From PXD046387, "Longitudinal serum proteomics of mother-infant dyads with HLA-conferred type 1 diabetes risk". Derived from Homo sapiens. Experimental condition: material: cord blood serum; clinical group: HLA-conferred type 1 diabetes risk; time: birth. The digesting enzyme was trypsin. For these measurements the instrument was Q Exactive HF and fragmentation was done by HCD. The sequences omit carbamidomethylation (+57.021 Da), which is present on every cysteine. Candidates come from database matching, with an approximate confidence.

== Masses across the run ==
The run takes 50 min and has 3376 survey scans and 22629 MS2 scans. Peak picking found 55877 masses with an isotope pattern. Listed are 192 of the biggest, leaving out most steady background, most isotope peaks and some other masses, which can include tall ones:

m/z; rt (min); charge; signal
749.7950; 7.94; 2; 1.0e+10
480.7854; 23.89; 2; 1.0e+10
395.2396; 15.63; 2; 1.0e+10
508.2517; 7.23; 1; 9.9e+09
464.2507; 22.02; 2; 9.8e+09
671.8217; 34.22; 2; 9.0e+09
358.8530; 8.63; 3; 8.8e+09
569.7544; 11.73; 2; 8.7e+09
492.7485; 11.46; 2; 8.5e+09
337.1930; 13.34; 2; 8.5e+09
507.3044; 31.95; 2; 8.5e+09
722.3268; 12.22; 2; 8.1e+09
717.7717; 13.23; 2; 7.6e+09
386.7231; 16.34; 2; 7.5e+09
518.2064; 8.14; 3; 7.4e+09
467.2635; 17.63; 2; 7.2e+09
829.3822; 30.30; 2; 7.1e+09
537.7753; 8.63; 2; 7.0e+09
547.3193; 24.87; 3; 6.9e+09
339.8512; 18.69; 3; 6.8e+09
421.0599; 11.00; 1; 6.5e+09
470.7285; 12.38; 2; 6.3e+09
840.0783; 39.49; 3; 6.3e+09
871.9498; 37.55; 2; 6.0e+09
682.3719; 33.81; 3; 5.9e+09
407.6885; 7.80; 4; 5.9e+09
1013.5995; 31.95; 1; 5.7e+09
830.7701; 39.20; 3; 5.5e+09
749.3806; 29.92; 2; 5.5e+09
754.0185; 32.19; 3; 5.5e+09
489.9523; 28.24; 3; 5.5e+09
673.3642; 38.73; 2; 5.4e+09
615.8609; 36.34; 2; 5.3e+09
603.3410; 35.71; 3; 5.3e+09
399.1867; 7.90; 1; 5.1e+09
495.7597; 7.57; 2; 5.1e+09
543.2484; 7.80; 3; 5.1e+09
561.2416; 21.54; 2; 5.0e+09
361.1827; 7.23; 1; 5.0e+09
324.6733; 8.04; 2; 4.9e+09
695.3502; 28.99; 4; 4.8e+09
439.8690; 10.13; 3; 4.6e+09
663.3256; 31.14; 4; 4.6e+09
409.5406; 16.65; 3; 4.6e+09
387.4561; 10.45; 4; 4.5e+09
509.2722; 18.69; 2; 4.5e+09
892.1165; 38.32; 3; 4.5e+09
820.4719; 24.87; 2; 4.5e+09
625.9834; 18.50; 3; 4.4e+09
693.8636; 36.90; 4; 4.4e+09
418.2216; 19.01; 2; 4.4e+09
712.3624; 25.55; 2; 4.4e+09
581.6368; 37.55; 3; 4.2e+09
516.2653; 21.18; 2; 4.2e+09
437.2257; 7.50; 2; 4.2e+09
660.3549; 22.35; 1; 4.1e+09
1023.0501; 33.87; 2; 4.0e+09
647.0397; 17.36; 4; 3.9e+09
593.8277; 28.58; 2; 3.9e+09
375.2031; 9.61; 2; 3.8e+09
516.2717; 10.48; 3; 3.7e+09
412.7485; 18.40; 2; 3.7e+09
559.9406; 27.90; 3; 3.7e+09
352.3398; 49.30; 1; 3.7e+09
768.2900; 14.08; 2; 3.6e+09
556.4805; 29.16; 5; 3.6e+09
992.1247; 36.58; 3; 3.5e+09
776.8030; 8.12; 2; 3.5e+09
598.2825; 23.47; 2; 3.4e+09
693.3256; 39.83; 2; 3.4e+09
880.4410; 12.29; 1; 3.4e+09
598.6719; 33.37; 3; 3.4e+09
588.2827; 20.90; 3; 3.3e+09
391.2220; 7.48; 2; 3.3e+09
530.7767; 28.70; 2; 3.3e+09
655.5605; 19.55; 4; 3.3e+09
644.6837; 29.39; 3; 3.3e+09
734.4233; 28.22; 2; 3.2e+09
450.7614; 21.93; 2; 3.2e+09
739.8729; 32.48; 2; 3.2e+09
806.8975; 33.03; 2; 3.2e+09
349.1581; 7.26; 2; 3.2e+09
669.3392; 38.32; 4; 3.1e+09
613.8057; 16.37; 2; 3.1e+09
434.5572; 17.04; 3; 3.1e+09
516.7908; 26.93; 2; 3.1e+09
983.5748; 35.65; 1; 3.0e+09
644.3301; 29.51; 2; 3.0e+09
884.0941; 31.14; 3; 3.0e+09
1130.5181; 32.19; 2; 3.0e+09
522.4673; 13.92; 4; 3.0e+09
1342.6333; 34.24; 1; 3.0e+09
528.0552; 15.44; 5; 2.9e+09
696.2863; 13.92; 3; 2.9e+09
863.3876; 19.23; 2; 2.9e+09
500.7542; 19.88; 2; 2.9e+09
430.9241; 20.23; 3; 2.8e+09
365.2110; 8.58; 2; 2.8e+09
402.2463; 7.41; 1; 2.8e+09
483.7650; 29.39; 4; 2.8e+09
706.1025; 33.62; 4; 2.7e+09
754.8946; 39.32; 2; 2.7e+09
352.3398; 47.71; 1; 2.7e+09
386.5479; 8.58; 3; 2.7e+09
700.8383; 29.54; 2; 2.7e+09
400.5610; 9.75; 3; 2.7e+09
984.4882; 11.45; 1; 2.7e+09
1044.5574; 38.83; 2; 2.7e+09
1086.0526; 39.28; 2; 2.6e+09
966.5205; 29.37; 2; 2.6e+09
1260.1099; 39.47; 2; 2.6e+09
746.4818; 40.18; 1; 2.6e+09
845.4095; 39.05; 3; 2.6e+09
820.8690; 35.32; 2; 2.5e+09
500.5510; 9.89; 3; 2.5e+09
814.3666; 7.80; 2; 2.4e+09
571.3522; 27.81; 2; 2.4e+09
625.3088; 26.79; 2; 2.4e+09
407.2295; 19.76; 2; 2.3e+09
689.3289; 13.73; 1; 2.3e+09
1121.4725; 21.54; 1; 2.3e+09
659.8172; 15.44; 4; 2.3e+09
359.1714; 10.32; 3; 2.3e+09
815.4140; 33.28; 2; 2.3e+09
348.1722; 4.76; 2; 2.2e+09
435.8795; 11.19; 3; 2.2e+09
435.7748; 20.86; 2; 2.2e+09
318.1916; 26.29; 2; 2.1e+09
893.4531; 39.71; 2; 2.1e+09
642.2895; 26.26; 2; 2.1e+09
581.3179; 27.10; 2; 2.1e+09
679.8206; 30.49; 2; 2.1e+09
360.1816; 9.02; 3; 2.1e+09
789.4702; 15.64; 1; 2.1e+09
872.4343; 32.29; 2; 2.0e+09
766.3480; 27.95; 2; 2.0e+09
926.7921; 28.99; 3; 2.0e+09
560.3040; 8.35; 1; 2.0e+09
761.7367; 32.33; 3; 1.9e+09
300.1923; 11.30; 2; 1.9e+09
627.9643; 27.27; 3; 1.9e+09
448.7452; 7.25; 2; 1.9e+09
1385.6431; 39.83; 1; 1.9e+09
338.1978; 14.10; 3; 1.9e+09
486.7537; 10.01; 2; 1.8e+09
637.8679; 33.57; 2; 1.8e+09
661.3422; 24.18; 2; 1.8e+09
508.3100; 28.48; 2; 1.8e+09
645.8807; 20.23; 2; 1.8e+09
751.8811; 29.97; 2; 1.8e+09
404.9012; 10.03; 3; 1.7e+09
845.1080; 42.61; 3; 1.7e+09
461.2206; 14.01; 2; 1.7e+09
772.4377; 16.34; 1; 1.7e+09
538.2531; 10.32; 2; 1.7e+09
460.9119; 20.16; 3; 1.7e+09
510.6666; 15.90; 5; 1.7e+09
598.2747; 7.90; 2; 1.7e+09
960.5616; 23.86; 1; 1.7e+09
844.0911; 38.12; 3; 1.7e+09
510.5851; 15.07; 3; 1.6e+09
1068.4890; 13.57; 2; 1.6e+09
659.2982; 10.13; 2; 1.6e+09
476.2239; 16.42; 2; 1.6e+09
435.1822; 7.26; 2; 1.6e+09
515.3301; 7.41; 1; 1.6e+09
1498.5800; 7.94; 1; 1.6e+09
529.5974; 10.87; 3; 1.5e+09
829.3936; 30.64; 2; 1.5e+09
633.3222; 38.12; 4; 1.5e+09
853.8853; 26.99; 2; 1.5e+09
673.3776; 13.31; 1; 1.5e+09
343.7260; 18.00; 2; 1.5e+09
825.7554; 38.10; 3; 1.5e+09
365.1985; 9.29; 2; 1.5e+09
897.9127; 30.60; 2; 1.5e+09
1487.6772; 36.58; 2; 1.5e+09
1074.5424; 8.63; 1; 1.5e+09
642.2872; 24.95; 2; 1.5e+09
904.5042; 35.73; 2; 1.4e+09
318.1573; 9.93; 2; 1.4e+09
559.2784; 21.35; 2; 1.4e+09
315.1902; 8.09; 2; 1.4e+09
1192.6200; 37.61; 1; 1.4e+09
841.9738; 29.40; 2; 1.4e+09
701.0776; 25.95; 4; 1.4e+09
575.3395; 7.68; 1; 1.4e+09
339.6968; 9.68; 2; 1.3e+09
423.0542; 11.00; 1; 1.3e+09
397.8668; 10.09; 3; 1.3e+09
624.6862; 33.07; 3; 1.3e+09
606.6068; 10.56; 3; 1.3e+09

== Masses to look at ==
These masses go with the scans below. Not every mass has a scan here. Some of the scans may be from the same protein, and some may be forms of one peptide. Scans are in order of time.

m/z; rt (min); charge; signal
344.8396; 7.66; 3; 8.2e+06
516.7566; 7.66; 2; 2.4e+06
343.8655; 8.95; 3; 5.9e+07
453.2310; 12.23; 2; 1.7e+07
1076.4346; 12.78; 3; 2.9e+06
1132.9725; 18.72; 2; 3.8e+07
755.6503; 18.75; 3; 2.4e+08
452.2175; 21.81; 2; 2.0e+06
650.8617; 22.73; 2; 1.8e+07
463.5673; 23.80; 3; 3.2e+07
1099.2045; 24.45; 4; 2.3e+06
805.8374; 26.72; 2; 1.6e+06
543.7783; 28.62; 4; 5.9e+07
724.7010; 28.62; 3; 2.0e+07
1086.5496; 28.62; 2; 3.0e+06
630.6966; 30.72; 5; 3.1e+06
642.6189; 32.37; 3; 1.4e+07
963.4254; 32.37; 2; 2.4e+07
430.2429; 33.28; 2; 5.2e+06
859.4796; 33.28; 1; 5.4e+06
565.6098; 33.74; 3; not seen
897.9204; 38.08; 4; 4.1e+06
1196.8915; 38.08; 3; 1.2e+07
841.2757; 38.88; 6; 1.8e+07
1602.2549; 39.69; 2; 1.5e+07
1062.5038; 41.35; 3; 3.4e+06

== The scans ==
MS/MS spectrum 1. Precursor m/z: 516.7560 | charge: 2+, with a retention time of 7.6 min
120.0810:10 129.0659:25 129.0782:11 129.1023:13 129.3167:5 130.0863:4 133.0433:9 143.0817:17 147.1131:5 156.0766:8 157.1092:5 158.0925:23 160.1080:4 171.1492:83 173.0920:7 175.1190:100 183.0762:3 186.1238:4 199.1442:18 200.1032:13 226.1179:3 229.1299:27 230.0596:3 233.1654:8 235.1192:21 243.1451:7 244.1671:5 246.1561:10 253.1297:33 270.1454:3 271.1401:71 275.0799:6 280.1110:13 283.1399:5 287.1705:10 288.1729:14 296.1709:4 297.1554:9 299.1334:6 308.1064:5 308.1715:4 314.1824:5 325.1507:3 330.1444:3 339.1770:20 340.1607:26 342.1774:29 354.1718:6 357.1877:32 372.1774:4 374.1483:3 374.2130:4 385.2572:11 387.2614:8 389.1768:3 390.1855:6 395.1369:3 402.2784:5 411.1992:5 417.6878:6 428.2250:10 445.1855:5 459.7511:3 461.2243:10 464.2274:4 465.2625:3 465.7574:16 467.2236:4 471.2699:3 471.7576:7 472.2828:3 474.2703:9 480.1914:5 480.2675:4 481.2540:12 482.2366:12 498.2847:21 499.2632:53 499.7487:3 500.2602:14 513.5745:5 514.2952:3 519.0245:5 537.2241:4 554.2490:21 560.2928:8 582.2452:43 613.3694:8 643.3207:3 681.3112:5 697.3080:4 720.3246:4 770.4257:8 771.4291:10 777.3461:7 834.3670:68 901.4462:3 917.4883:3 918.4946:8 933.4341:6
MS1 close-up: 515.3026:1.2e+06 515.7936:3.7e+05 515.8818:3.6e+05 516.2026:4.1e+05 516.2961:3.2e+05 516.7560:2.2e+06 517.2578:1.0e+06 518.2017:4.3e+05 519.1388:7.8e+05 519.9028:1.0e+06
Fragment matches: C(cam) immonium 133.0433, y1 156.0766, a2 171.1492, b2 199.1442, y2-H2O 235.1192, y2 253.1297, internal GGC 275.0799, internal VAH 308.1715, y3-H2O 372.1774, internal VGGC 374.1483, y7++ 389.1768, y3 390.1855, y8++ 417.6878, y4 461.2243, y9++ 467.2236, y5 560.2928, b7 643.3207, y6 720.3246, y7 777.3461, y8 834.3670, y9 933.4341
ID: VVGGCVAHPH
Certainty: secure, 99%
Also possible: none
Protein: Plasminogen (PLG, P00747)

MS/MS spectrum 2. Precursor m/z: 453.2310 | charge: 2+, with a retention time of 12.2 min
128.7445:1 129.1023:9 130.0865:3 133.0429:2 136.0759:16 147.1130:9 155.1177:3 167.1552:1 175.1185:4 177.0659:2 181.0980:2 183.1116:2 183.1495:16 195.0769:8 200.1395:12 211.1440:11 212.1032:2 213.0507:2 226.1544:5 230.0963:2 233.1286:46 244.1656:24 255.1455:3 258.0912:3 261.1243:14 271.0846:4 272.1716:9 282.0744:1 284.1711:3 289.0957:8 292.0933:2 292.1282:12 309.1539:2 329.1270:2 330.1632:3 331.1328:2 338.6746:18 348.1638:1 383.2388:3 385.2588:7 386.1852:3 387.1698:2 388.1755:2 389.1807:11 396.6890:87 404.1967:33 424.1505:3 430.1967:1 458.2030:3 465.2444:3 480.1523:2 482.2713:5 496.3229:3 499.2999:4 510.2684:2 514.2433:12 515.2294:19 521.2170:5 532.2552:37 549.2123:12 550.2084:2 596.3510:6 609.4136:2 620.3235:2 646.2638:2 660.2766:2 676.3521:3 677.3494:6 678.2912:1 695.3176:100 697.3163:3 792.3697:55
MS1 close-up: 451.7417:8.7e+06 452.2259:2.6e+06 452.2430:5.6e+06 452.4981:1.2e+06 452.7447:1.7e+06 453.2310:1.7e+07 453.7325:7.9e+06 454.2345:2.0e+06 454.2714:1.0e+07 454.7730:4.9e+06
Fragment matches: y1-H2O 129.1023, y1-NH3 130.0865, C(cam) immonium 133.0429, Y immonium 136.0759, y1 147.1130, a2 183.1495, b2 211.1440, y2-H2O 226.1544, internal CP-CO 230.0963, internal PY-CO 233.1286, y2 244.1656, internal CP 258.0912, internal PY 261.1243, internal QC 289.0957, internal YQ 292.1282, y5++ 348.1638, y3-H2O 386.1852, y3-NH3 387.1698, y6-NH3++ 388.1755, internal PYQ 389.1807, y6++ 396.6890, y3 404.1967, y4-H2O 514.2433, y4-NH3 515.2294, y4 532.2552, internal PYQC 549.2123, internal PYQCP 646.2638, y5-NH3 678.2912, y5 695.3176, y6 792.3697
ID: LPYQCPK
Certainty: secure, 99%
Also possible: none
Protein: Complement factor I (CFI, P05156)

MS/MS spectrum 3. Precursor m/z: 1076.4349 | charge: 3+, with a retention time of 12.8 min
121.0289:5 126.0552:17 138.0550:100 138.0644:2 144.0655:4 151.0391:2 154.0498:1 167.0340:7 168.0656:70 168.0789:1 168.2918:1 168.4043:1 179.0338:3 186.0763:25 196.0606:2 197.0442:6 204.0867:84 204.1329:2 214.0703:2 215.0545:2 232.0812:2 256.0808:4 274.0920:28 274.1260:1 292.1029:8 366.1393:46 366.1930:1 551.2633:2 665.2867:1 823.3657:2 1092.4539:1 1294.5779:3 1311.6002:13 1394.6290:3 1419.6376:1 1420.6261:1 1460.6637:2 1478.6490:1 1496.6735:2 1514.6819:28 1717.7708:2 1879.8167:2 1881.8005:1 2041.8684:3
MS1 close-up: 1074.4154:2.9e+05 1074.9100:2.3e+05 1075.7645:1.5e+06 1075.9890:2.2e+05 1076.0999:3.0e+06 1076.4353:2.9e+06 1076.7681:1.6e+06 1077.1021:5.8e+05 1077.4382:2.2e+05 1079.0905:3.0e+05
Fragment matches: oxonium HexNAc fragment 138.0550, oxonium HexNAc fragment 144.0655, oxonium HexNAc-2H2O 168.0656, oxonium HexNAc-H2O 186.0763, oxonium HexNAc 204.0867, y2 204.1329, oxonium NeuAc-H2O 274.0920, oxonium NeuAc 292.1029, oxonium HexHexNAc 366.1393, y6 665.2867, y8 823.3657, Y0 1311.6002, Y1 1514.6819, Y2 1717.7708, Y3 1879.8167, Y4 2041.8684
ID: FLNN[Glycan:HexNAc4Hex5NeuAc1]GTCTAEGK with an M+2 precursor
Certainty: probable, 90%
Also possible: none
Protein: Complement factor I (CFI, P05156)

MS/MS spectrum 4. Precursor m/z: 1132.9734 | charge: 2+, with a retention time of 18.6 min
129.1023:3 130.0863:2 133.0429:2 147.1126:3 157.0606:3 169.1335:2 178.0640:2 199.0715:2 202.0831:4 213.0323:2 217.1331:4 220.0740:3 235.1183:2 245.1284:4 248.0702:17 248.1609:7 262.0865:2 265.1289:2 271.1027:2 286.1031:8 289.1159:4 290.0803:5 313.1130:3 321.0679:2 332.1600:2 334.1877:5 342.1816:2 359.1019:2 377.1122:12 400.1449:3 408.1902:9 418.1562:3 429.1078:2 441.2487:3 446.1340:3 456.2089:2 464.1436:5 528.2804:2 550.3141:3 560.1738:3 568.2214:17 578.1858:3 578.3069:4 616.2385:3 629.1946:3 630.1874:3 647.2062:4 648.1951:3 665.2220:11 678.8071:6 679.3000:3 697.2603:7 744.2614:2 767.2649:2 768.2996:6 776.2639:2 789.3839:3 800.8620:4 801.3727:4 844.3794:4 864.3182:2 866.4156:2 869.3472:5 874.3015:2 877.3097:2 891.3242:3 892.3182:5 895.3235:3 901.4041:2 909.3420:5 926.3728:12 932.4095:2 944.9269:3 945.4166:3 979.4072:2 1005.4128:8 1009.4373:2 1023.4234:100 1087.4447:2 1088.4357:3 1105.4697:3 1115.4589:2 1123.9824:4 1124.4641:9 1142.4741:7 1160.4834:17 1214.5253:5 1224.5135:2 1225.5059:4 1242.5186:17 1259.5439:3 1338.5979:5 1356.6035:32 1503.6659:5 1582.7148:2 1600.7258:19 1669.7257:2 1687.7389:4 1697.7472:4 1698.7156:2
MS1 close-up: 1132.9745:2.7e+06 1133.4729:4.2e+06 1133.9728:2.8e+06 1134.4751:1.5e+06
Fragment matches: y1-H2O 129.1023, y1-NH3 130.0863, C(cam) immonium 133.0429, y1 147.1126, internal SN 202.0831, internal PF-CO 217.1331, a2 220.0740, internal HP 235.1183, internal PF 245.1284, b2 248.0702, y2 248.1609, internal CT 262.0865, internal SNS-H2O 271.1027, internal SNS 289.1159, internal CE 290.0803, internal CC 321.0679, internal SPF 332.1600, internal PVH 334.1877, internal PFP 342.1816, b3-H2O 359.1019, b3 377.1122, y3 408.1902, internal ESNS 418.1562, internal PFPV 441.2487, b4-H2O 446.1340, internal PGTAE 456.2089, b4 464.1436, b5-H2O 560.1738, y4 568.2214, b5 578.1858, internal PFPVH 578.3069, internal PGTAEC 616.2385, b6-H2O 647.2062, b6-NH3 648.1951, b6 665.2220, y12++ 678.8071, y5 697.2603, b7-H2O 744.2614, y6 768.2996, y14++ 800.8620, y15++ 844.3794, y7 869.3472, b8-H2O 891.3242, b8-NH3 892.3182, y16++ 901.4041, b8 909.3420, y8 926.3728, y17++ 944.9269, y9-H2O 1005.4128, y18++ 1009.4373, y9 1023.4234, b10-H2O 1087.4447, b10-NH3 1088.4357, b10 1105.4697, parent-NH3++ 1124.4641, y10-H2O 1142.4741, y10 1160.4834, a11 1214.5253, b11-H2O 1224.5135, b11-NH3 1225.5059, b11 1242.5186, y11 1259.5439, y12-H2O 1338.5979, y12 1356.6035, y13 1503.6659, y14-H2O 1582.7148, y14 1600.7258, y15-H2O 1669.7257, y15 1687.7389
ID: SCESNSPFPVHPGTAECCTK
Certainty: secure, 99%
Also possible: none
Protein: Vitamin D-binding protein (GC, P02774)

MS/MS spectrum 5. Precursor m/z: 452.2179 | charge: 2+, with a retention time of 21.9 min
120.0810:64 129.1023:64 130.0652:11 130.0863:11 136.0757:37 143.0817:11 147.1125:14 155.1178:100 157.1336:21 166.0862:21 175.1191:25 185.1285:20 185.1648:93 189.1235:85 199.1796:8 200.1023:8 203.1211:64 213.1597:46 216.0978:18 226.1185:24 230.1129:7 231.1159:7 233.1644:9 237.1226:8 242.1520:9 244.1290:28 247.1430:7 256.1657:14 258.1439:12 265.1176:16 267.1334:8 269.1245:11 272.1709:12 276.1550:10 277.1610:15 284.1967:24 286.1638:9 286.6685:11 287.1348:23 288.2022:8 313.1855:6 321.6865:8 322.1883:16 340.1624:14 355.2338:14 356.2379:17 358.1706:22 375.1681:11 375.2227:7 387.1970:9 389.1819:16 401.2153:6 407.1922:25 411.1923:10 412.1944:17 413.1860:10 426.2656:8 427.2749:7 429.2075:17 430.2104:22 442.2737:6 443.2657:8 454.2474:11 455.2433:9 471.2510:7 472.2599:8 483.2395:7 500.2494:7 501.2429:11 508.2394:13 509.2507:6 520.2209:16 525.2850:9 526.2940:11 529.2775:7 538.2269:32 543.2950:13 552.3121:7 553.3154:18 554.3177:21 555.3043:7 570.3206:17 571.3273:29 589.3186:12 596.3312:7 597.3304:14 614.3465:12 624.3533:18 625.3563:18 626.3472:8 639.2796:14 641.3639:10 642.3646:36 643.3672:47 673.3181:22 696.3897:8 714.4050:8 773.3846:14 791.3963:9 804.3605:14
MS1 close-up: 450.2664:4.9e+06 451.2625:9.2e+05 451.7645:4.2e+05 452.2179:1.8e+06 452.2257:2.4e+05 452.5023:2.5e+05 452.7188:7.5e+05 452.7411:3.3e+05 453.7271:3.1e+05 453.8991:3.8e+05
Fragment matches: F immonium 120.0810, Y immonium 136.0757, y1 166.0862, a2 203.1211, b2 231.1159, y2 267.1334, y5 673.3181, y6 804.3605
ID: VMDKYTF
Certainty: outside chance, 25%
Also possible: none
Protein: Vitamin D-binding protein (GC, P02774), if the peptide is right

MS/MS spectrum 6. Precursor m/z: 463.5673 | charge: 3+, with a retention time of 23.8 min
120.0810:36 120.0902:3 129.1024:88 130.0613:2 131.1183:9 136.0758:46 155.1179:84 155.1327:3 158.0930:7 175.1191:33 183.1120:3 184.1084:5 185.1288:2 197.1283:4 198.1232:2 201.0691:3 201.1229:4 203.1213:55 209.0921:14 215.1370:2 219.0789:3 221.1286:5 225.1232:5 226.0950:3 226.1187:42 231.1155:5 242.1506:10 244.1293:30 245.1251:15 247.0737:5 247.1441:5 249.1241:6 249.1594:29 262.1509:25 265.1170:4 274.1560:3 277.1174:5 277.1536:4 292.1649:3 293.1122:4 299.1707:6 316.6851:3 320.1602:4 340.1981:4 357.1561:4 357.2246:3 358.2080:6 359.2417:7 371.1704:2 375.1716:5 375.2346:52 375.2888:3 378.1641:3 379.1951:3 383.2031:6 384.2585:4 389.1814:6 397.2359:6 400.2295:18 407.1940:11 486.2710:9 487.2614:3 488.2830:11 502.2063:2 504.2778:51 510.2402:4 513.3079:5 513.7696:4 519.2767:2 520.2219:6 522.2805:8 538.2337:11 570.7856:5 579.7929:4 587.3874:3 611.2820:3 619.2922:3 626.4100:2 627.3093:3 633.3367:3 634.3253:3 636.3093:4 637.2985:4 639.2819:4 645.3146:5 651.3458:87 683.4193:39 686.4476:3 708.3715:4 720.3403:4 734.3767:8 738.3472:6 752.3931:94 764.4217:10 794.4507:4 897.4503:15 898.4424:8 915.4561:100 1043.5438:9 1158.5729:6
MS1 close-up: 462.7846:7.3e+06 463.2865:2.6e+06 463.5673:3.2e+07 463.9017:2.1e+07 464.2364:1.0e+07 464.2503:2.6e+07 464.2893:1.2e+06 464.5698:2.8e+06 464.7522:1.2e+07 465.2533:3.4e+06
Fragment matches: F immonium 120.0810, Y immonium 136.0758, y1-NH3 158.0930, y1 175.1191, internal LS-H2O 183.1120, internal LS 201.1229, a2 203.1213, internal MD-CO 219.0789, internal TF-CO 221.1286, b2 231.1155, y4-NH3++ 244.1293, y2-NH3 245.1251, internal MD 247.0737, internal TF 249.1241, y2 262.1509, internal YT 265.1170, internal FE 277.1174, internal KY 292.1649, y3-H2O 357.2246, y3-NH3 358.2080, internal MDK 375.1716, y3 375.2346, internal TFE 378.1641, internal DKY 407.1940, y4-H2O 486.2710, y4 504.2778, y8-NH3++ 513.7696, y8++ 522.2805, internal MDKY 538.2337, y9-H2O++ 570.7856, y9++ 579.7929, b5-H2O 619.2922, y5-H2O 633.3367, y5-NH3 634.3253, y10-H2O++ 636.3093, b5 637.2985, y10++ 645.3146, y5 651.3458, b6-H2O 720.3403, y6-H2O 734.3767, b6 738.3472, y6 752.3931, y7-H2O 897.4503, y7 915.4561, y8 1043.5438, y9 1158.5729
ID: VMDKYTFELSR
Certainty: secure, 99%
Also possible: none
Protein: Vitamin D-binding protein (GC, P02774)

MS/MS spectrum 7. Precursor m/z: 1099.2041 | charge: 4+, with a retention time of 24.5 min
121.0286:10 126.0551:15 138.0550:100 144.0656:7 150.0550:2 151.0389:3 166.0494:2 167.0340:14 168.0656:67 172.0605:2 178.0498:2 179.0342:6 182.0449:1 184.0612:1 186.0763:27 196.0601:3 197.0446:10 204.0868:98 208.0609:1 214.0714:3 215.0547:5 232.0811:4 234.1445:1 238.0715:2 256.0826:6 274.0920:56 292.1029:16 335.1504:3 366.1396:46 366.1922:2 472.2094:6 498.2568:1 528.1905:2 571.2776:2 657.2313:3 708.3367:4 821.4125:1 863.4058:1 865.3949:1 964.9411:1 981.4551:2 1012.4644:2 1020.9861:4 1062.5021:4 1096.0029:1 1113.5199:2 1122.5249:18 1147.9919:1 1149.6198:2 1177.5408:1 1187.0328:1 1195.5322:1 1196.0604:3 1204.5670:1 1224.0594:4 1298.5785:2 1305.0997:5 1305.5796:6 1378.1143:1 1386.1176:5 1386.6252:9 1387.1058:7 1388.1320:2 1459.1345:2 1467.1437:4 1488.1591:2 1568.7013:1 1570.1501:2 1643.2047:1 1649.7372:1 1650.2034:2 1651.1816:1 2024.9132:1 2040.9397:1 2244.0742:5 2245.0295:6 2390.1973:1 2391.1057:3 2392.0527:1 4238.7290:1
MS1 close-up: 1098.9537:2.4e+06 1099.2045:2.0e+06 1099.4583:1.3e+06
Fragment matches: oxonium HexNAc fragment 138.0550, oxonium HexNAc fragment 144.0656, oxonium HexNAc-2H2O 168.0656, oxonium HexNAc-H2O 186.0763, oxonium HexNAc 204.0868, y2 335.1504, oxonium HexHexNAc 366.1396, y3 472.2094, b5-H2O 498.2568, oxonium Hex2HexNAc 528.1905, y4 571.2776, y5 708.3367, y6 821.4125, y14++ 863.4058, y7 981.4551, Y0++ 1020.9861, Y1++ 1122.5249, Y2++ 1224.0594, y10 1298.5785, Y3++ 1305.0997, Y4++ 1386.1176, Y4++ isotope 1386.6252, Y5++ 1467.1437, Y0 2040.9397
ID: LSDLSINSTECLHVHCR plus an N-glycan near 2353 Da; its composition is open
Certainty: probable, 90%
Also possible: none
Protein: Complement factor I (CFI, P05156)

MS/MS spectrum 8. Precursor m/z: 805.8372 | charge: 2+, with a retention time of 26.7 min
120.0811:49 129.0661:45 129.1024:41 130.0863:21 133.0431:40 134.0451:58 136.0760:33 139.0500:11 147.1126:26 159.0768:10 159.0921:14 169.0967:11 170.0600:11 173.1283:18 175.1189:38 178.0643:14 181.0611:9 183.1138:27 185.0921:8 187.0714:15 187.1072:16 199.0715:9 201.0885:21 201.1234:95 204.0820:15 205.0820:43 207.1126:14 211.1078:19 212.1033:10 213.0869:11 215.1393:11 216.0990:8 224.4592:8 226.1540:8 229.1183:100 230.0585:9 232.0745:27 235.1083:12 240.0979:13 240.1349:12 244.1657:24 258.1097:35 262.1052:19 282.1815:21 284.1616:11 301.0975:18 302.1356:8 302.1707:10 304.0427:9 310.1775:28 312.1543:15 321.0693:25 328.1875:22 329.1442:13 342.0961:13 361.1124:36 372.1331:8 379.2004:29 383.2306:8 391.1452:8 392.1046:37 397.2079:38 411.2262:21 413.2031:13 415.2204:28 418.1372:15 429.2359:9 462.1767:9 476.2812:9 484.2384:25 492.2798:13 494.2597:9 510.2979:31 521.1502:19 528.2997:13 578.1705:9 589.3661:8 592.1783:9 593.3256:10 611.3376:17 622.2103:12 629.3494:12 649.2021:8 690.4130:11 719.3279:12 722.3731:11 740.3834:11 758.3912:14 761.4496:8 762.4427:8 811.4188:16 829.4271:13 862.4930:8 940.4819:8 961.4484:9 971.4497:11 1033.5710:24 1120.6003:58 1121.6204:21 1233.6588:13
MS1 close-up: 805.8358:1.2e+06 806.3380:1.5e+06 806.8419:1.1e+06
Fragment matches: C(cam) immonium 133.0431, y1 134.0451, y2-H2O 187.0714, a2 201.1234, y2 205.0820, b2-H2O 211.1078, b2 229.1183, internal AEG-H2O 240.0979, internal AEG 258.1097, y3 262.1052, internal SLT-H2O 284.1616, internal TEA 302.1356, internal SLT 302.1707, b3-H2O 310.1775, b3 328.1875, internal AEGA 329.1442, y4 391.1452, internal ACC 392.1046, b4-H2O 397.2079, b4 415.2204, internal CAEG 418.1372, y5 462.1767, b5-H2O 510.2979, internal EACC 521.1502, b5 528.2997, b6-H2O 611.3376, y6 622.2103, b6 629.3494, b7-H2O 740.3834, b7 758.3912, b8-H2O 811.4188, b8 829.4271, b9-H2O 971.4497
ID: EVVSLTEACCAEGAD
Certainty: secure, 99%
Also possible: none
Protein: Vitamin D-binding protein (GC, P02774)

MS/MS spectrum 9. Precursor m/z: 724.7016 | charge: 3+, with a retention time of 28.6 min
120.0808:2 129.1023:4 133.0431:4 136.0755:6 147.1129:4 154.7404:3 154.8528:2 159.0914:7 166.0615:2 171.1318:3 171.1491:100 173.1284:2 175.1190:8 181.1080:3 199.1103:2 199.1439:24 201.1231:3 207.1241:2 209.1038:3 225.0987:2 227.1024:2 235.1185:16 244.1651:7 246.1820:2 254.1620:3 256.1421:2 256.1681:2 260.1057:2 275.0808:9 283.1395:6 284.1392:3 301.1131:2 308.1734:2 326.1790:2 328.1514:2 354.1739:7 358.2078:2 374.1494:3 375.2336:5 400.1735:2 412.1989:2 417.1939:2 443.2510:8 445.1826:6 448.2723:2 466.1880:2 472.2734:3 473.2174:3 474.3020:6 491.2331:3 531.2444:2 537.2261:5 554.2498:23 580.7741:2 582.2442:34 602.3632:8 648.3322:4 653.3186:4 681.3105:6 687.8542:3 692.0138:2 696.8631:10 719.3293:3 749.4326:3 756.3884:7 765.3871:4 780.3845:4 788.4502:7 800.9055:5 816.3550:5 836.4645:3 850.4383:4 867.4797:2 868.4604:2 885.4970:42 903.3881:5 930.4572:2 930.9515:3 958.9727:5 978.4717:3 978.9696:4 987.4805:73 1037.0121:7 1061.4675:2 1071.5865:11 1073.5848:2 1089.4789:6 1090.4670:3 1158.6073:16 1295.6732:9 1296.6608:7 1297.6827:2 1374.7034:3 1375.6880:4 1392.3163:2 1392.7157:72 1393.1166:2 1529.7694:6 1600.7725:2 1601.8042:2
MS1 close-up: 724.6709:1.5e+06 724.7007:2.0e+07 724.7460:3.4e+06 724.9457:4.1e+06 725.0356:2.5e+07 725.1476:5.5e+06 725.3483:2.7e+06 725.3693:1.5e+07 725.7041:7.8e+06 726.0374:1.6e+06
Relative to scan 1, the neutral mass is about 1139.59 Da heavier. Recurring here: that scan's b2. Shifted by that mass, divided by the ion's charge: scan 1's y1 to 1295.6732 (y10 here), y2 to 1392.7157 (y11 here), y3 to 1529.7694 (y12 here), y7++ to 958.9727 (y16++ here), y8++ to 987.4805 (y17++ here).
Fragment matches: C(cam) immonium 133.0431, W immonium 159.0914, a2 171.1491, internal SL-CO 173.1284, y1 175.1190, internal AH-CO 181.1080, b2 199.1439, internal SL 201.1231, internal HP-CO 207.1241, internal AH 209.1038, internal HS 225.0987, internal HP 235.1185, internal WP-CO 256.1421, b3 256.1681, internal CV 260.1057, internal GGC 275.0808, internal WP 284.1392, internal VAH 308.1734, y3-NH3 358.2078, internal VGGC 374.1494, y3 375.2336, internal PWQ 412.1989, y7++ 443.2510, b5 473.2174, y4 474.3020, y5 602.3632, y10++ 648.3322, y11-H2O++ 687.8542, y11++ 696.8631, y12-H2O++ 756.3884, y12++ 765.3871, b8 780.3845, y6 788.4502, y13++ 800.9055, y14++ 850.4383, y7-H2O 867.4797, y7-NH3 868.4604, y7 885.4970, y15++ 930.4572, y15++ isotope 930.9515, y16++ 958.9727, y17-H2O++ 978.4717, y17-NH3++ 978.9696, y17++ 987.4805, y18++ 1037.0121, y8 1071.5865, y9 1158.6073, y10 1295.6732, y11-H2O 1374.7034, y11-NH3 1375.6880, y11 1392.7157, y12 1529.7694
ID: VVGGCVAHPHSWPWQVSLR
Certainty: secure, 99%
Also possible: none
Protein: Plasminogen (PLG, P00747)

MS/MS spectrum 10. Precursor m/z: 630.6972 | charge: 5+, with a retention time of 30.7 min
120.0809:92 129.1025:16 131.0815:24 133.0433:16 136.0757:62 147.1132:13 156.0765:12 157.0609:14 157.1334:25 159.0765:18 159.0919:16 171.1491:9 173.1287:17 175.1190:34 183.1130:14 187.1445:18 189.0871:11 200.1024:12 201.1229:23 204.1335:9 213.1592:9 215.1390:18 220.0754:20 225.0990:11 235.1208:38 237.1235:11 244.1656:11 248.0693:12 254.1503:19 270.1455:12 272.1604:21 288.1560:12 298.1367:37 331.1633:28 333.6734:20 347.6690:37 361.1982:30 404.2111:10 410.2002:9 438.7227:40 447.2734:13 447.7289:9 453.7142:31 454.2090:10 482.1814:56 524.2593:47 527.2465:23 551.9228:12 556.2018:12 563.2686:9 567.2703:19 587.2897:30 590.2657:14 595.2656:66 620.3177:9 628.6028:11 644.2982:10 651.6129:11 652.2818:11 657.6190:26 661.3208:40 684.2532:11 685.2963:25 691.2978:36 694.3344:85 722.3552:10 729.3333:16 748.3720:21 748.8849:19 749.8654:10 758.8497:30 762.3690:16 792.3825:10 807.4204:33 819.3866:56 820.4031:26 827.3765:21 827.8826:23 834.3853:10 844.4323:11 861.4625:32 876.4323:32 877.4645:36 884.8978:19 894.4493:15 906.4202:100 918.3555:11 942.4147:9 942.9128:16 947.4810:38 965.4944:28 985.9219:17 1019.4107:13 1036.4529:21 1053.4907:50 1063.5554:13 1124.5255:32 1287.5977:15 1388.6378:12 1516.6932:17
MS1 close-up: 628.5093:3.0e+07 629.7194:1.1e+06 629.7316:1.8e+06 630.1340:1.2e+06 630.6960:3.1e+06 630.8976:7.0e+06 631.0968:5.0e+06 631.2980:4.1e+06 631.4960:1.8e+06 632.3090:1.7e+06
Fragment matches: F immonium 120.0809, internal SA-CO 131.0815, a1 133.0433, Y immonium 136.0757, internal SA 159.0765, W immonium 159.0919, internal LS-CO 173.1287, y1 175.1190, internal LS-H2O 183.1130, internal LT-CO 187.1445, internal TS 189.0871, internal LS 201.1229, internal LV 213.1592, internal LT 215.1390, a2 220.0754, internal PH 235.1208, b2 248.0693, internal LSA-H2O 254.1503, internal LSA 272.1604, b5++ 298.1367, y4++ 331.1633, b6++ 347.6690, y2 361.1982, b7++ 404.2111, y6++ 410.2002, b8-H2O++ 438.7227, internal PHLV 447.2734, b8++ 447.7289, y7++ 453.7142, b4 482.1814, y3 524.2593, y8++ 527.2465, y14+++ 551.9228, a5 567.2703, y15+++ 590.2657, b5 595.2656, y16+++ 628.6028, y10++ 644.2982, y17+++ 657.6190, y4 661.3208, y18+++ 691.2978, b6 694.3344, y13++ 758.8497, y5 762.3690, b7 807.4204, y6 819.3866, y14++ 827.3765, y14++ isotope 827.8826, b8-H2O 876.4323, y15++ 884.8978, b8 894.4493, y7 906.4202, y16++ 942.4147, y16++ isotope 942.9128, b9-H2O 947.4810, b9 965.4944, y17++ 985.9219, y18++ 1036.4529, y8 1053.4907, y9 1124.5255, y10 1287.5977, y11 1388.6378, y13 1516.6932
ID: CSPHLVLSALTSDN[Deamidated]HGATYAFSGTHYWR
Certainty: secure, 98%
Also possible: none
Protein: Hemopexin (HPX, P02790)

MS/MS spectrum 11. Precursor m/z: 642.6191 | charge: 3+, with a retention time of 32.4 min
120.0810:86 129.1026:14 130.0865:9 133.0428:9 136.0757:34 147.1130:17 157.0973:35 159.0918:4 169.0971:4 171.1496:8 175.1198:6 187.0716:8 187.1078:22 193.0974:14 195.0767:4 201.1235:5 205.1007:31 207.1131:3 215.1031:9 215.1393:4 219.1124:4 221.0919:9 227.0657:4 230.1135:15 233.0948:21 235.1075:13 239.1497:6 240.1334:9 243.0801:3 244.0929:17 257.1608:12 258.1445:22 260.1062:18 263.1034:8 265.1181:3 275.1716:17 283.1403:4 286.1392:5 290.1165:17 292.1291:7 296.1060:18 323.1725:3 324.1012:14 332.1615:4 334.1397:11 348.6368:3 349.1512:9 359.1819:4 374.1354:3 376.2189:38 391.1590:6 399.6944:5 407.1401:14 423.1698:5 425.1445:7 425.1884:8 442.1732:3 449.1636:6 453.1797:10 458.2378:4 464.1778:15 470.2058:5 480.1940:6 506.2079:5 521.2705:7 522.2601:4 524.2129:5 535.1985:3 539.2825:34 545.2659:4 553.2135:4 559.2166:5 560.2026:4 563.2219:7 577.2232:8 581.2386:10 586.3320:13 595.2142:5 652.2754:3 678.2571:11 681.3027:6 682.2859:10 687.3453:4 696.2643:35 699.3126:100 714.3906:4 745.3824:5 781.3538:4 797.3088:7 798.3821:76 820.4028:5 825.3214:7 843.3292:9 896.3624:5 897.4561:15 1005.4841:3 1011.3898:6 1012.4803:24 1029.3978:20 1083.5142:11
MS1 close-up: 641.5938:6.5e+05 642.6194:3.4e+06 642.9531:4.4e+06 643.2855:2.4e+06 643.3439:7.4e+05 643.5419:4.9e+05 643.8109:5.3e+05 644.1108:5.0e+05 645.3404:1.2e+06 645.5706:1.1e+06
Fragment matches: F immonium 120.0810, y1-H2O 129.1026, y1-NH3 130.0865, C(cam) immonium 133.0428, Y immonium 136.0757, y1 147.1130, internal AD 187.0716, internal DV-CO 187.1078, internal GY-CO 193.0974, a2 205.1007, internal DV 215.1031, internal FA 219.1124, internal GY 221.0919, internal TQ 230.1135, b2 233.0948, internal DF-CO 235.1075, internal QD 244.0929, y2-H2O 257.1608, y2-NH3 258.1445, internal VC 260.1062, internal DF 263.1034, internal YT 265.1181, y2 275.1716, internal ADV 286.1392, b3 290.1165, internal YQ 292.1291, internal CY-CO 296.1060, internal CY 324.1012, internal DFA 334.1397, internal GYQ 349.1512, y3 376.2189, internal QDF 391.1590, y6++ 399.6944, internal VCY 423.1698, a4 425.1884, internal DFAD 449.1636, b4 453.1797, internal GYQD 464.1778, internal MGYQ 480.1940, y4-H2O 521.2705, y4-NH3 522.2601, y4 539.2825, b5 581.2386, b6-H2O 678.2571, y5-H2O 681.3027, y5-NH3 682.2859, b6 696.2643, y5 699.3126, y6-NH3 781.3538, y6 798.3821, b7-H2O 825.3214, b7 843.3292, b8-H2O 896.3624, y7 897.4561, b9-H2O 1011.3898, y8 1012.4803, b9 1029.3978, y9 1083.5142
ID: TMGYQDFADVVCYTQK
Certainty: secure, 99%
Also possible: none
Protein: Complement factor I (CFI, P05156)

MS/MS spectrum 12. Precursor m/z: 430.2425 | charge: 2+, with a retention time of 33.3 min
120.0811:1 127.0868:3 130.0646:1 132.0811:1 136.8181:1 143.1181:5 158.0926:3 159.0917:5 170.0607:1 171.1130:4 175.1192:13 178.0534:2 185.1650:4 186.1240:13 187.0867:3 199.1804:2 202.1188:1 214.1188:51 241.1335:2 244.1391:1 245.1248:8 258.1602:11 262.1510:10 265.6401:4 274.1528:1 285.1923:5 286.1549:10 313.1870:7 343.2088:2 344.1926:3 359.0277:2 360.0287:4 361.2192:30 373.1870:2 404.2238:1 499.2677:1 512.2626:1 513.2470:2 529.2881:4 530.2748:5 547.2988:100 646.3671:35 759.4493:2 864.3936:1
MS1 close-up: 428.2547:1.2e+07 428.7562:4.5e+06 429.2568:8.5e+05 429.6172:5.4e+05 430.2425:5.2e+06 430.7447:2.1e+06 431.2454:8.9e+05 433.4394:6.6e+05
Fragment matches: y1-NH3 158.0926, W immonium 159.0917, y1 175.1192, a2 186.1240, b2 214.1188, y2-H2O 244.1391, y2-NH3 245.1248, internal VW-CO 258.1602, y2 262.1510, y4-NH3++ 265.6401, y4++ 274.1528, a3 285.1923, internal VW 286.1549, b3 313.1870, y3-H2O 343.2088, y3-NH3 344.1926, y3 361.2192, internal WVS 373.1870, b4 499.2677, y4-H2O 529.2881, y4-NH3 530.2748, y4 547.2988, y5 646.3671, y6 759.4493
ID: [Carbamyl]-GLVWVSR
Certainty: probable, 90%
Also possible: none
Protein: Immunoglobulin heavy variable 3-74 (IGHV3-74, A0A0B4J1X5)

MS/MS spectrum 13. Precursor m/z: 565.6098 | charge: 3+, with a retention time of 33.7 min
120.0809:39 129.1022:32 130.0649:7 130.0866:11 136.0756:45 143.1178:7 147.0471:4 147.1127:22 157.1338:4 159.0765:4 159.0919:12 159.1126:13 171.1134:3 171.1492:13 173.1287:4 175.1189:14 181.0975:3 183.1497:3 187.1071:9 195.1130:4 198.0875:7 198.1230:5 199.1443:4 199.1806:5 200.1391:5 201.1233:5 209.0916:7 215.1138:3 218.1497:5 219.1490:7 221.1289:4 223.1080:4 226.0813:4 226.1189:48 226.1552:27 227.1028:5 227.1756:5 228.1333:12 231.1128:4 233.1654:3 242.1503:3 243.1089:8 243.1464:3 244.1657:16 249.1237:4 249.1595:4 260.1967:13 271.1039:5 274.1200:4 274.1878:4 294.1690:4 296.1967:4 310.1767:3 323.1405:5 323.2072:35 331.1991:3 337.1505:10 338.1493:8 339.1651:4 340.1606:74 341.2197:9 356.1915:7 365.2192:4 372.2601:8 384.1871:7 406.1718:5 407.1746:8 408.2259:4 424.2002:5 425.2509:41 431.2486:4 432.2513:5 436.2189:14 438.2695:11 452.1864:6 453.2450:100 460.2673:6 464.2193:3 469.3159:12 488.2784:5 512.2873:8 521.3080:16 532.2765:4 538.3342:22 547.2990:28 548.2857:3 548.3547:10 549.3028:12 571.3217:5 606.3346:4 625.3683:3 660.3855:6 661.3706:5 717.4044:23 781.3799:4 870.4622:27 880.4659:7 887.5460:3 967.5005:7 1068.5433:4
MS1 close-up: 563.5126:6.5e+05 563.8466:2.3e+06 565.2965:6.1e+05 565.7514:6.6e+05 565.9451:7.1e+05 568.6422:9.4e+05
Fragment matches: F immonium 120.0809, Y immonium 136.0756, b2 159.0765, W immonium 159.0919, y1 175.1189, b3-H2O 198.0875, y2 274.1878, y3 460.2673, y4 547.2990, y5 660.3855, y6 717.4044, y7 880.4659, y8 967.5005, y9 1068.5433
ID: ASGYTFTSYGISWVR
Certainty: secure, 99%
Also possible: none
Protein: Immunoglobulin heavy variable 1-18 (IGHV1-18, A0A0C4DH31)

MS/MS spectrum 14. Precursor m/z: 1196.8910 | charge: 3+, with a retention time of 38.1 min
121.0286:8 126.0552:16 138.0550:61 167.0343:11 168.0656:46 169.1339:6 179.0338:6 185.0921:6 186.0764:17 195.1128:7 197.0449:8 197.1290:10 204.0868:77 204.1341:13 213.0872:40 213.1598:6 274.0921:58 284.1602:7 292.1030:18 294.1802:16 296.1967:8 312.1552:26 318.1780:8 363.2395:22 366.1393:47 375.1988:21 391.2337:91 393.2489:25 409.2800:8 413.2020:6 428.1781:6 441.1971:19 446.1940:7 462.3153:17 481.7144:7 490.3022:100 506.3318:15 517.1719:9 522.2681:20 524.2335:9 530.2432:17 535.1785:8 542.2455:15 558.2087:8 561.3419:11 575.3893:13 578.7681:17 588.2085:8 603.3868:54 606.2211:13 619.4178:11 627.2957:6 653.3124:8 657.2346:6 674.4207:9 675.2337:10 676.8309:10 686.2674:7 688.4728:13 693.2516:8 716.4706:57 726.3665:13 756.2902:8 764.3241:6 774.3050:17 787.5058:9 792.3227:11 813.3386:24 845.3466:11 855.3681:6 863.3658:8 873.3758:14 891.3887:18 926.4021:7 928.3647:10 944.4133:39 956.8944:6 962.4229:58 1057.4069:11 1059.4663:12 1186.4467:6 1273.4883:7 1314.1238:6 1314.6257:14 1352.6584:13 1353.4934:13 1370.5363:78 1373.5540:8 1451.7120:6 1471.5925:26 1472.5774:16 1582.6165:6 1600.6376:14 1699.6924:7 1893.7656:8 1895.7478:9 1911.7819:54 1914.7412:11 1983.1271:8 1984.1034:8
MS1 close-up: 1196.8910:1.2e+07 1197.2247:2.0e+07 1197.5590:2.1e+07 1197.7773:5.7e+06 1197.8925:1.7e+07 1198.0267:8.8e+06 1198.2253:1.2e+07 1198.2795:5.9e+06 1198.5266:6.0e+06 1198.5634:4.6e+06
Fragment matches: y2 204.1341, internal PPV 294.1802, internal PVV 296.1967, internal PDV 312.1552, y3 318.1780, y4 375.1988, internal PPPV 391.2337, internal PPVV 393.2489, internal PVVL 409.2800, internal PDVE 441.1971, internal PPPVV 490.3022, internal PPVVL 506.3318, b5-H2O 517.1719, y5 522.2681, b5 535.1785, internal PDVET 542.2455, internal PSEED 558.2087, b6-H2O 588.2085, internal PPPVVL 603.3868, b6 606.2211, internal PPVVLL 619.4178, y6 653.3124, b7-H2O 675.2337, b7 693.2516, a8 764.3241, b8-H2O 774.3050, b8 792.3227, y7 813.3386, b9-H2O 873.3758, b9 891.3887, y8 928.3647, b10-H2O 944.4133, b10 962.4229, y9 1057.4069, b11 1059.4663, y10 1186.4467, y11 1273.4883, y24++ 1314.1238, y24++ isotope 1314.6257, b14 1352.6584, y12-NH3 1353.4934, y12 1370.5363, b15 1451.7120, y13 1471.5925, y14-H2O 1582.6165, y14 1600.6376, y15 1699.6924, y17-H2O 1893.7656, y17 1911.7819
ID: CSGTEASVVAPPPVVLLPDVETPSEEDCMFGNGK
Certainty: secure, 99%
Also possible: none
Protein: Plasminogen (PLG, P00747)

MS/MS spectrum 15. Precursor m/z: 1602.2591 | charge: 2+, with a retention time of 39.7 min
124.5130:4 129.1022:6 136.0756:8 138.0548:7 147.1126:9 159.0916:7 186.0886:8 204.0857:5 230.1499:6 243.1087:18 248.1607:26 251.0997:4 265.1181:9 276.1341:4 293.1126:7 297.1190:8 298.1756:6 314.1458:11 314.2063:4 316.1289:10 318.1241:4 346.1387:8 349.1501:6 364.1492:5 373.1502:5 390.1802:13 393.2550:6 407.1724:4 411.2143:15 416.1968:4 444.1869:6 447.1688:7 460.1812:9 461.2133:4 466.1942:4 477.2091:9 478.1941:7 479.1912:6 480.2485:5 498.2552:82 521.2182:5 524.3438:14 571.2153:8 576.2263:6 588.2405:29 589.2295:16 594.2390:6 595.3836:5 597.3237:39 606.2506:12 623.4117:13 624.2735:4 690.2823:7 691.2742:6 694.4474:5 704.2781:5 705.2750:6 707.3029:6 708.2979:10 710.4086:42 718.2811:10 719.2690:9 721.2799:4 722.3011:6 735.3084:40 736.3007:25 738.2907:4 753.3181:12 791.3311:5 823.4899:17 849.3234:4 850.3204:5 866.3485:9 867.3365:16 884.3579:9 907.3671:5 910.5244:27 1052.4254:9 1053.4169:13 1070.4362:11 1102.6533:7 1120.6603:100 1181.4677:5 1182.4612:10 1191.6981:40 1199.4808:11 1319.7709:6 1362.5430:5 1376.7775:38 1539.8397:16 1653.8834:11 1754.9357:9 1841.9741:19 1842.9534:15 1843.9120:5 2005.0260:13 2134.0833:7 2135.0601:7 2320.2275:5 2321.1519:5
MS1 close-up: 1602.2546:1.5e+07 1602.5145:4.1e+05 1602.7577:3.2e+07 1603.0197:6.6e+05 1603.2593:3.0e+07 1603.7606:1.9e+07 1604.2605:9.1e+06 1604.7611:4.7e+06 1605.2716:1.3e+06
Fragment matches: y1-H2O 129.1022, Y immonium 136.0756, y1 147.1126, W immonium 159.0916, internal AN 186.0886, y2-H2O 230.1499, internal NQ 243.1087, y2 248.1607, a2 265.1181, internal QF 276.1341, b2 293.1126, internal PLS 298.1756, internal ANQ 314.1458, internal LSL 314.2063, internal WE 316.1289, internal MW 318.1241, b3-H2O 346.1387, internal YAN 349.1501, b3 364.1492, internal NQF 390.1802, internal QFM 407.1724, internal MWE 447.1688, b4-H2O 460.1812, internal ANQF 461.2133, internal YSTN 466.1942, internal YANQ 477.2091, b4 478.1941, internal WEY 479.1912, y4-H2O 480.2485, y4 498.2552, internal NQFM 521.2182, internal PLSLL 524.3438, b5-H2O 588.2405, b5-NH3 589.2295, internal FMWE 594.2390, y5 597.3237, b5 606.2506, internal PLSLLV 623.4117, y6 710.4086, b6-H2O 735.3084, b6 753.3181, y7 823.4899, b7-H2O 866.3485, b7-NH3 867.3365, b7 884.3579, y8 910.5244, b8-H2O 1052.4254, b8-NH3 1053.4169, b8 1070.4362, y10-H2O 1102.6533, y10 1120.6603, b9-H2O 1181.4677, b9-NH3 1182.4612, y11 1191.6981, b9 1199.4808, b10 1362.5430, y13 1376.7775, y14 1539.8397, y15 1653.8834, y16 1754.9357, y17 1841.9741, y18 2005.0260, y19 2134.0833
ID: EYANQFMWEYSTNYGQAPLSLLVSYTK
Certainty: secure, 99%
Also possible: none
Protein: Vitamin D-binding protein (GC, P02774)

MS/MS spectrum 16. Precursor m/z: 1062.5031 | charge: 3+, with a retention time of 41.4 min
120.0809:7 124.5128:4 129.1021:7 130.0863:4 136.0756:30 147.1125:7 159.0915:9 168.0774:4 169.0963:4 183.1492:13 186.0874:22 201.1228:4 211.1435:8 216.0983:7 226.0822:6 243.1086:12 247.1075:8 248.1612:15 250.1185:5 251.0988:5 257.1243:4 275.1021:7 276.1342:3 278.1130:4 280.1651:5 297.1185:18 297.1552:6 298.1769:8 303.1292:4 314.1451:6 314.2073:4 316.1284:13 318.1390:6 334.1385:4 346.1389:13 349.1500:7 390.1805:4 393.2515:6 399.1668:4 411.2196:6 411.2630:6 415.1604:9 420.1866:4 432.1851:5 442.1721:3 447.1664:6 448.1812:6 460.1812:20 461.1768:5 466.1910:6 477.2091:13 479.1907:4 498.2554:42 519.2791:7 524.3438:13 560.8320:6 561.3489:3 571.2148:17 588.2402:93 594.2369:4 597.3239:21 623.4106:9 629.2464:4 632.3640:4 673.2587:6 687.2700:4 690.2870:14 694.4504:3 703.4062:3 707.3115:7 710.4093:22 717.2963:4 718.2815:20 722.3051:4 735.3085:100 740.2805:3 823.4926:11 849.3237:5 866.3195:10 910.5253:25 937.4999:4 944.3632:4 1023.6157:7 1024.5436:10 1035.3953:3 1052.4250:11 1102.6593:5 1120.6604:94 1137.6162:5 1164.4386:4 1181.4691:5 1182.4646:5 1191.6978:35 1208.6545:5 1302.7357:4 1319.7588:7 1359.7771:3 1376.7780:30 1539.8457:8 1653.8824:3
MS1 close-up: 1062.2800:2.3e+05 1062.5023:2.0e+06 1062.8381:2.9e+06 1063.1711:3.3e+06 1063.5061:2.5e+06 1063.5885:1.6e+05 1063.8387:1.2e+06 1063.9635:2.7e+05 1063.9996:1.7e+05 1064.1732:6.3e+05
Against scan 15, the neutral mass is about 18.02 Da lighter. Recurring here: scan 15's y6, y7, y8, y10, y11, y13, y14 and y15. Shifted by that mass: that scan's b2 to 275.1021, b3 to 346.1389, b4 to 460.1812, b5 to 588.2402, b6 to 735.3085.
Fragment matches: F immonium 120.0809, y1-H2O 129.1021, y1-NH3 130.0863, Y immonium 136.0756, y1 147.1125, W immonium 159.0915, internal AP 169.0963, internal PL-CO 183.1492, internal AN 186.0874, internal LS 201.1228, internal PL 211.1435, internal TN 216.0983, internal NQ 243.1086, a2 247.1075, y2 248.1612, internal NY-CO 250.1185, internal GQA 257.1243, b2 275.1021, internal QF 276.1342, internal NY 278.1130, internal PLS-H2O 280.1651, internal QAP 297.1552, internal PLS 298.1769, internal STN 303.1292, internal ANQ 314.1451, internal LSL 314.2073, internal WE 316.1284, b3 346.1389, internal YAN 349.1500, y3 411.2196, internal PLSL 411.2630, internal YGQA 420.1866, a4 432.1851, b4-H2O 442.1721, internal MWE 447.1664, b4 460.1812, internal YSTN 466.1910, internal YANQ 477.2091, internal WEY 479.1907, y4 498.2554, internal PLSLL 524.3438, y10++ 560.8320, b5-NH3 571.2148, b5 588.2402, internal FMWE 594.2369, y5 597.3239, internal PLSLLV 623.4106, a6 707.3115, y6 710.4093, b6-H2O 717.2963, b6-NH3 718.2815, b6 735.3085, y7 823.4926, b7-NH3 849.3237, y8 910.5253, y9 1023.6157, b8-NH3 1035.3953, b8 1052.4250, y10-H2O 1102.6593, y10 1120.6604, b9-NH3 1164.4386, b9 1181.4691, b9 isotope 1182.4646, y11 1191.6978, y12-NH3 1302.7357, y12 1319.7588, y13 1376.7780, y14 1539.8457, y15 1653.8824
ID: [Glu->pyro-Glu]-EYANQFMWEYSTNYGQAPLSLLVSYTK
Certainty: favoured, 75%
Also possible: none
Protein: Vitamin D-binding protein (GC, P02774), if the peptide is right

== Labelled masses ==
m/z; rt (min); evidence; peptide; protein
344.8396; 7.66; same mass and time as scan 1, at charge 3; VVGGCVAHPH; PLG
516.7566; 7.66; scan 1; VVGGCVAHPH; PLG
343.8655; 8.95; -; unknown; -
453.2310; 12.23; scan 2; LPYQCPK; CFI
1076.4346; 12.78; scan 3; FLNN[Glycan:HexNAc4Hex5NeuAc1]GTCTAEGK with an M+2 precursor; CFI
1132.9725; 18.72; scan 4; SCESNSPFPVHPGTAECCTK; GC
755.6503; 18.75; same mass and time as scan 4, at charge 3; SCESNSPFPVHPGTAECCTK; GC
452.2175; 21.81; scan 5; VMDKYTF (only a guess); GC, if the peptide is right
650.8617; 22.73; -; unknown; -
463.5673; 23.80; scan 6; VMDKYTFELSR; GC
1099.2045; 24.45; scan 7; LSDLSINSTECLHVHCR carrying about 2353 Da of N-glycan of unsettled composition; CFI
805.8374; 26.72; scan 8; EVVSLTEACCAEGAD; GC
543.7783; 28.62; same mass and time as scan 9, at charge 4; VVGGCVAHPHSWPWQVSLR; PLG
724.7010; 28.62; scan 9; VVGGCVAHPHSWPWQVSLR; PLG
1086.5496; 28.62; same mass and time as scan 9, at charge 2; VVGGCVAHPHSWPWQVSLR; PLG
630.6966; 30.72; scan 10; CSPHLVLSALTSDN[Deamidated]HGATYAFSGTHYWR; HPX
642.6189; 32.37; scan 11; TMGYQDFADVVCYTQK; CFI
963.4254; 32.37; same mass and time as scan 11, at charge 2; TMGYQDFADVVCYTQK; CFI
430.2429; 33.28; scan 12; [Carbamyl]-GLVWVSR; IGHV3-74
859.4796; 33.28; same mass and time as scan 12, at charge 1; [Carbamyl]-GLVWVSR; IGHV3-74
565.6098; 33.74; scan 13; ASGYTFTSYGISWVR; IGHV1-18
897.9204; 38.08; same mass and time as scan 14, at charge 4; CSGTEASVVAPPPVVLLPDVETPSEEDCMFGNGK; PLG
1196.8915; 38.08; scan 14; CSGTEASVVAPPPVVLLPDVETPSEEDCMFGNGK; PLG
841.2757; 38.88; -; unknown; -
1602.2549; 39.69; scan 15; EYANQFMWEYSTNYGQAPLSLLVSYTK; GC
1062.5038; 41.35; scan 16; [Glu->pyro-Glu]-EYANQFMWEYSTNYGQAPLSLLVSYTK (uncertain); GC, if the peptide is right

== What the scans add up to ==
- Scans 1, 9 and 14: 3 peptides of Plasminogen (PLG, P00747). These scans cover residues 454-487 and 581-599 of its 810 residues.
- Scans 2, 3, 7 and 11: 4 peptides of Complement factor I (CFI, P05156). These scans cover residues 63-69, 100-111, 171-187 and 203-218 of its 583 residues.
- Scans 4, 6, 8 and 15: 4 peptides of Vitamin D-binding protein (GC, P02774). These scans cover residues 66-80, 95-114, 154-180 and 342-352 of its 474 residues. Scans 5 and 16 may belong here too.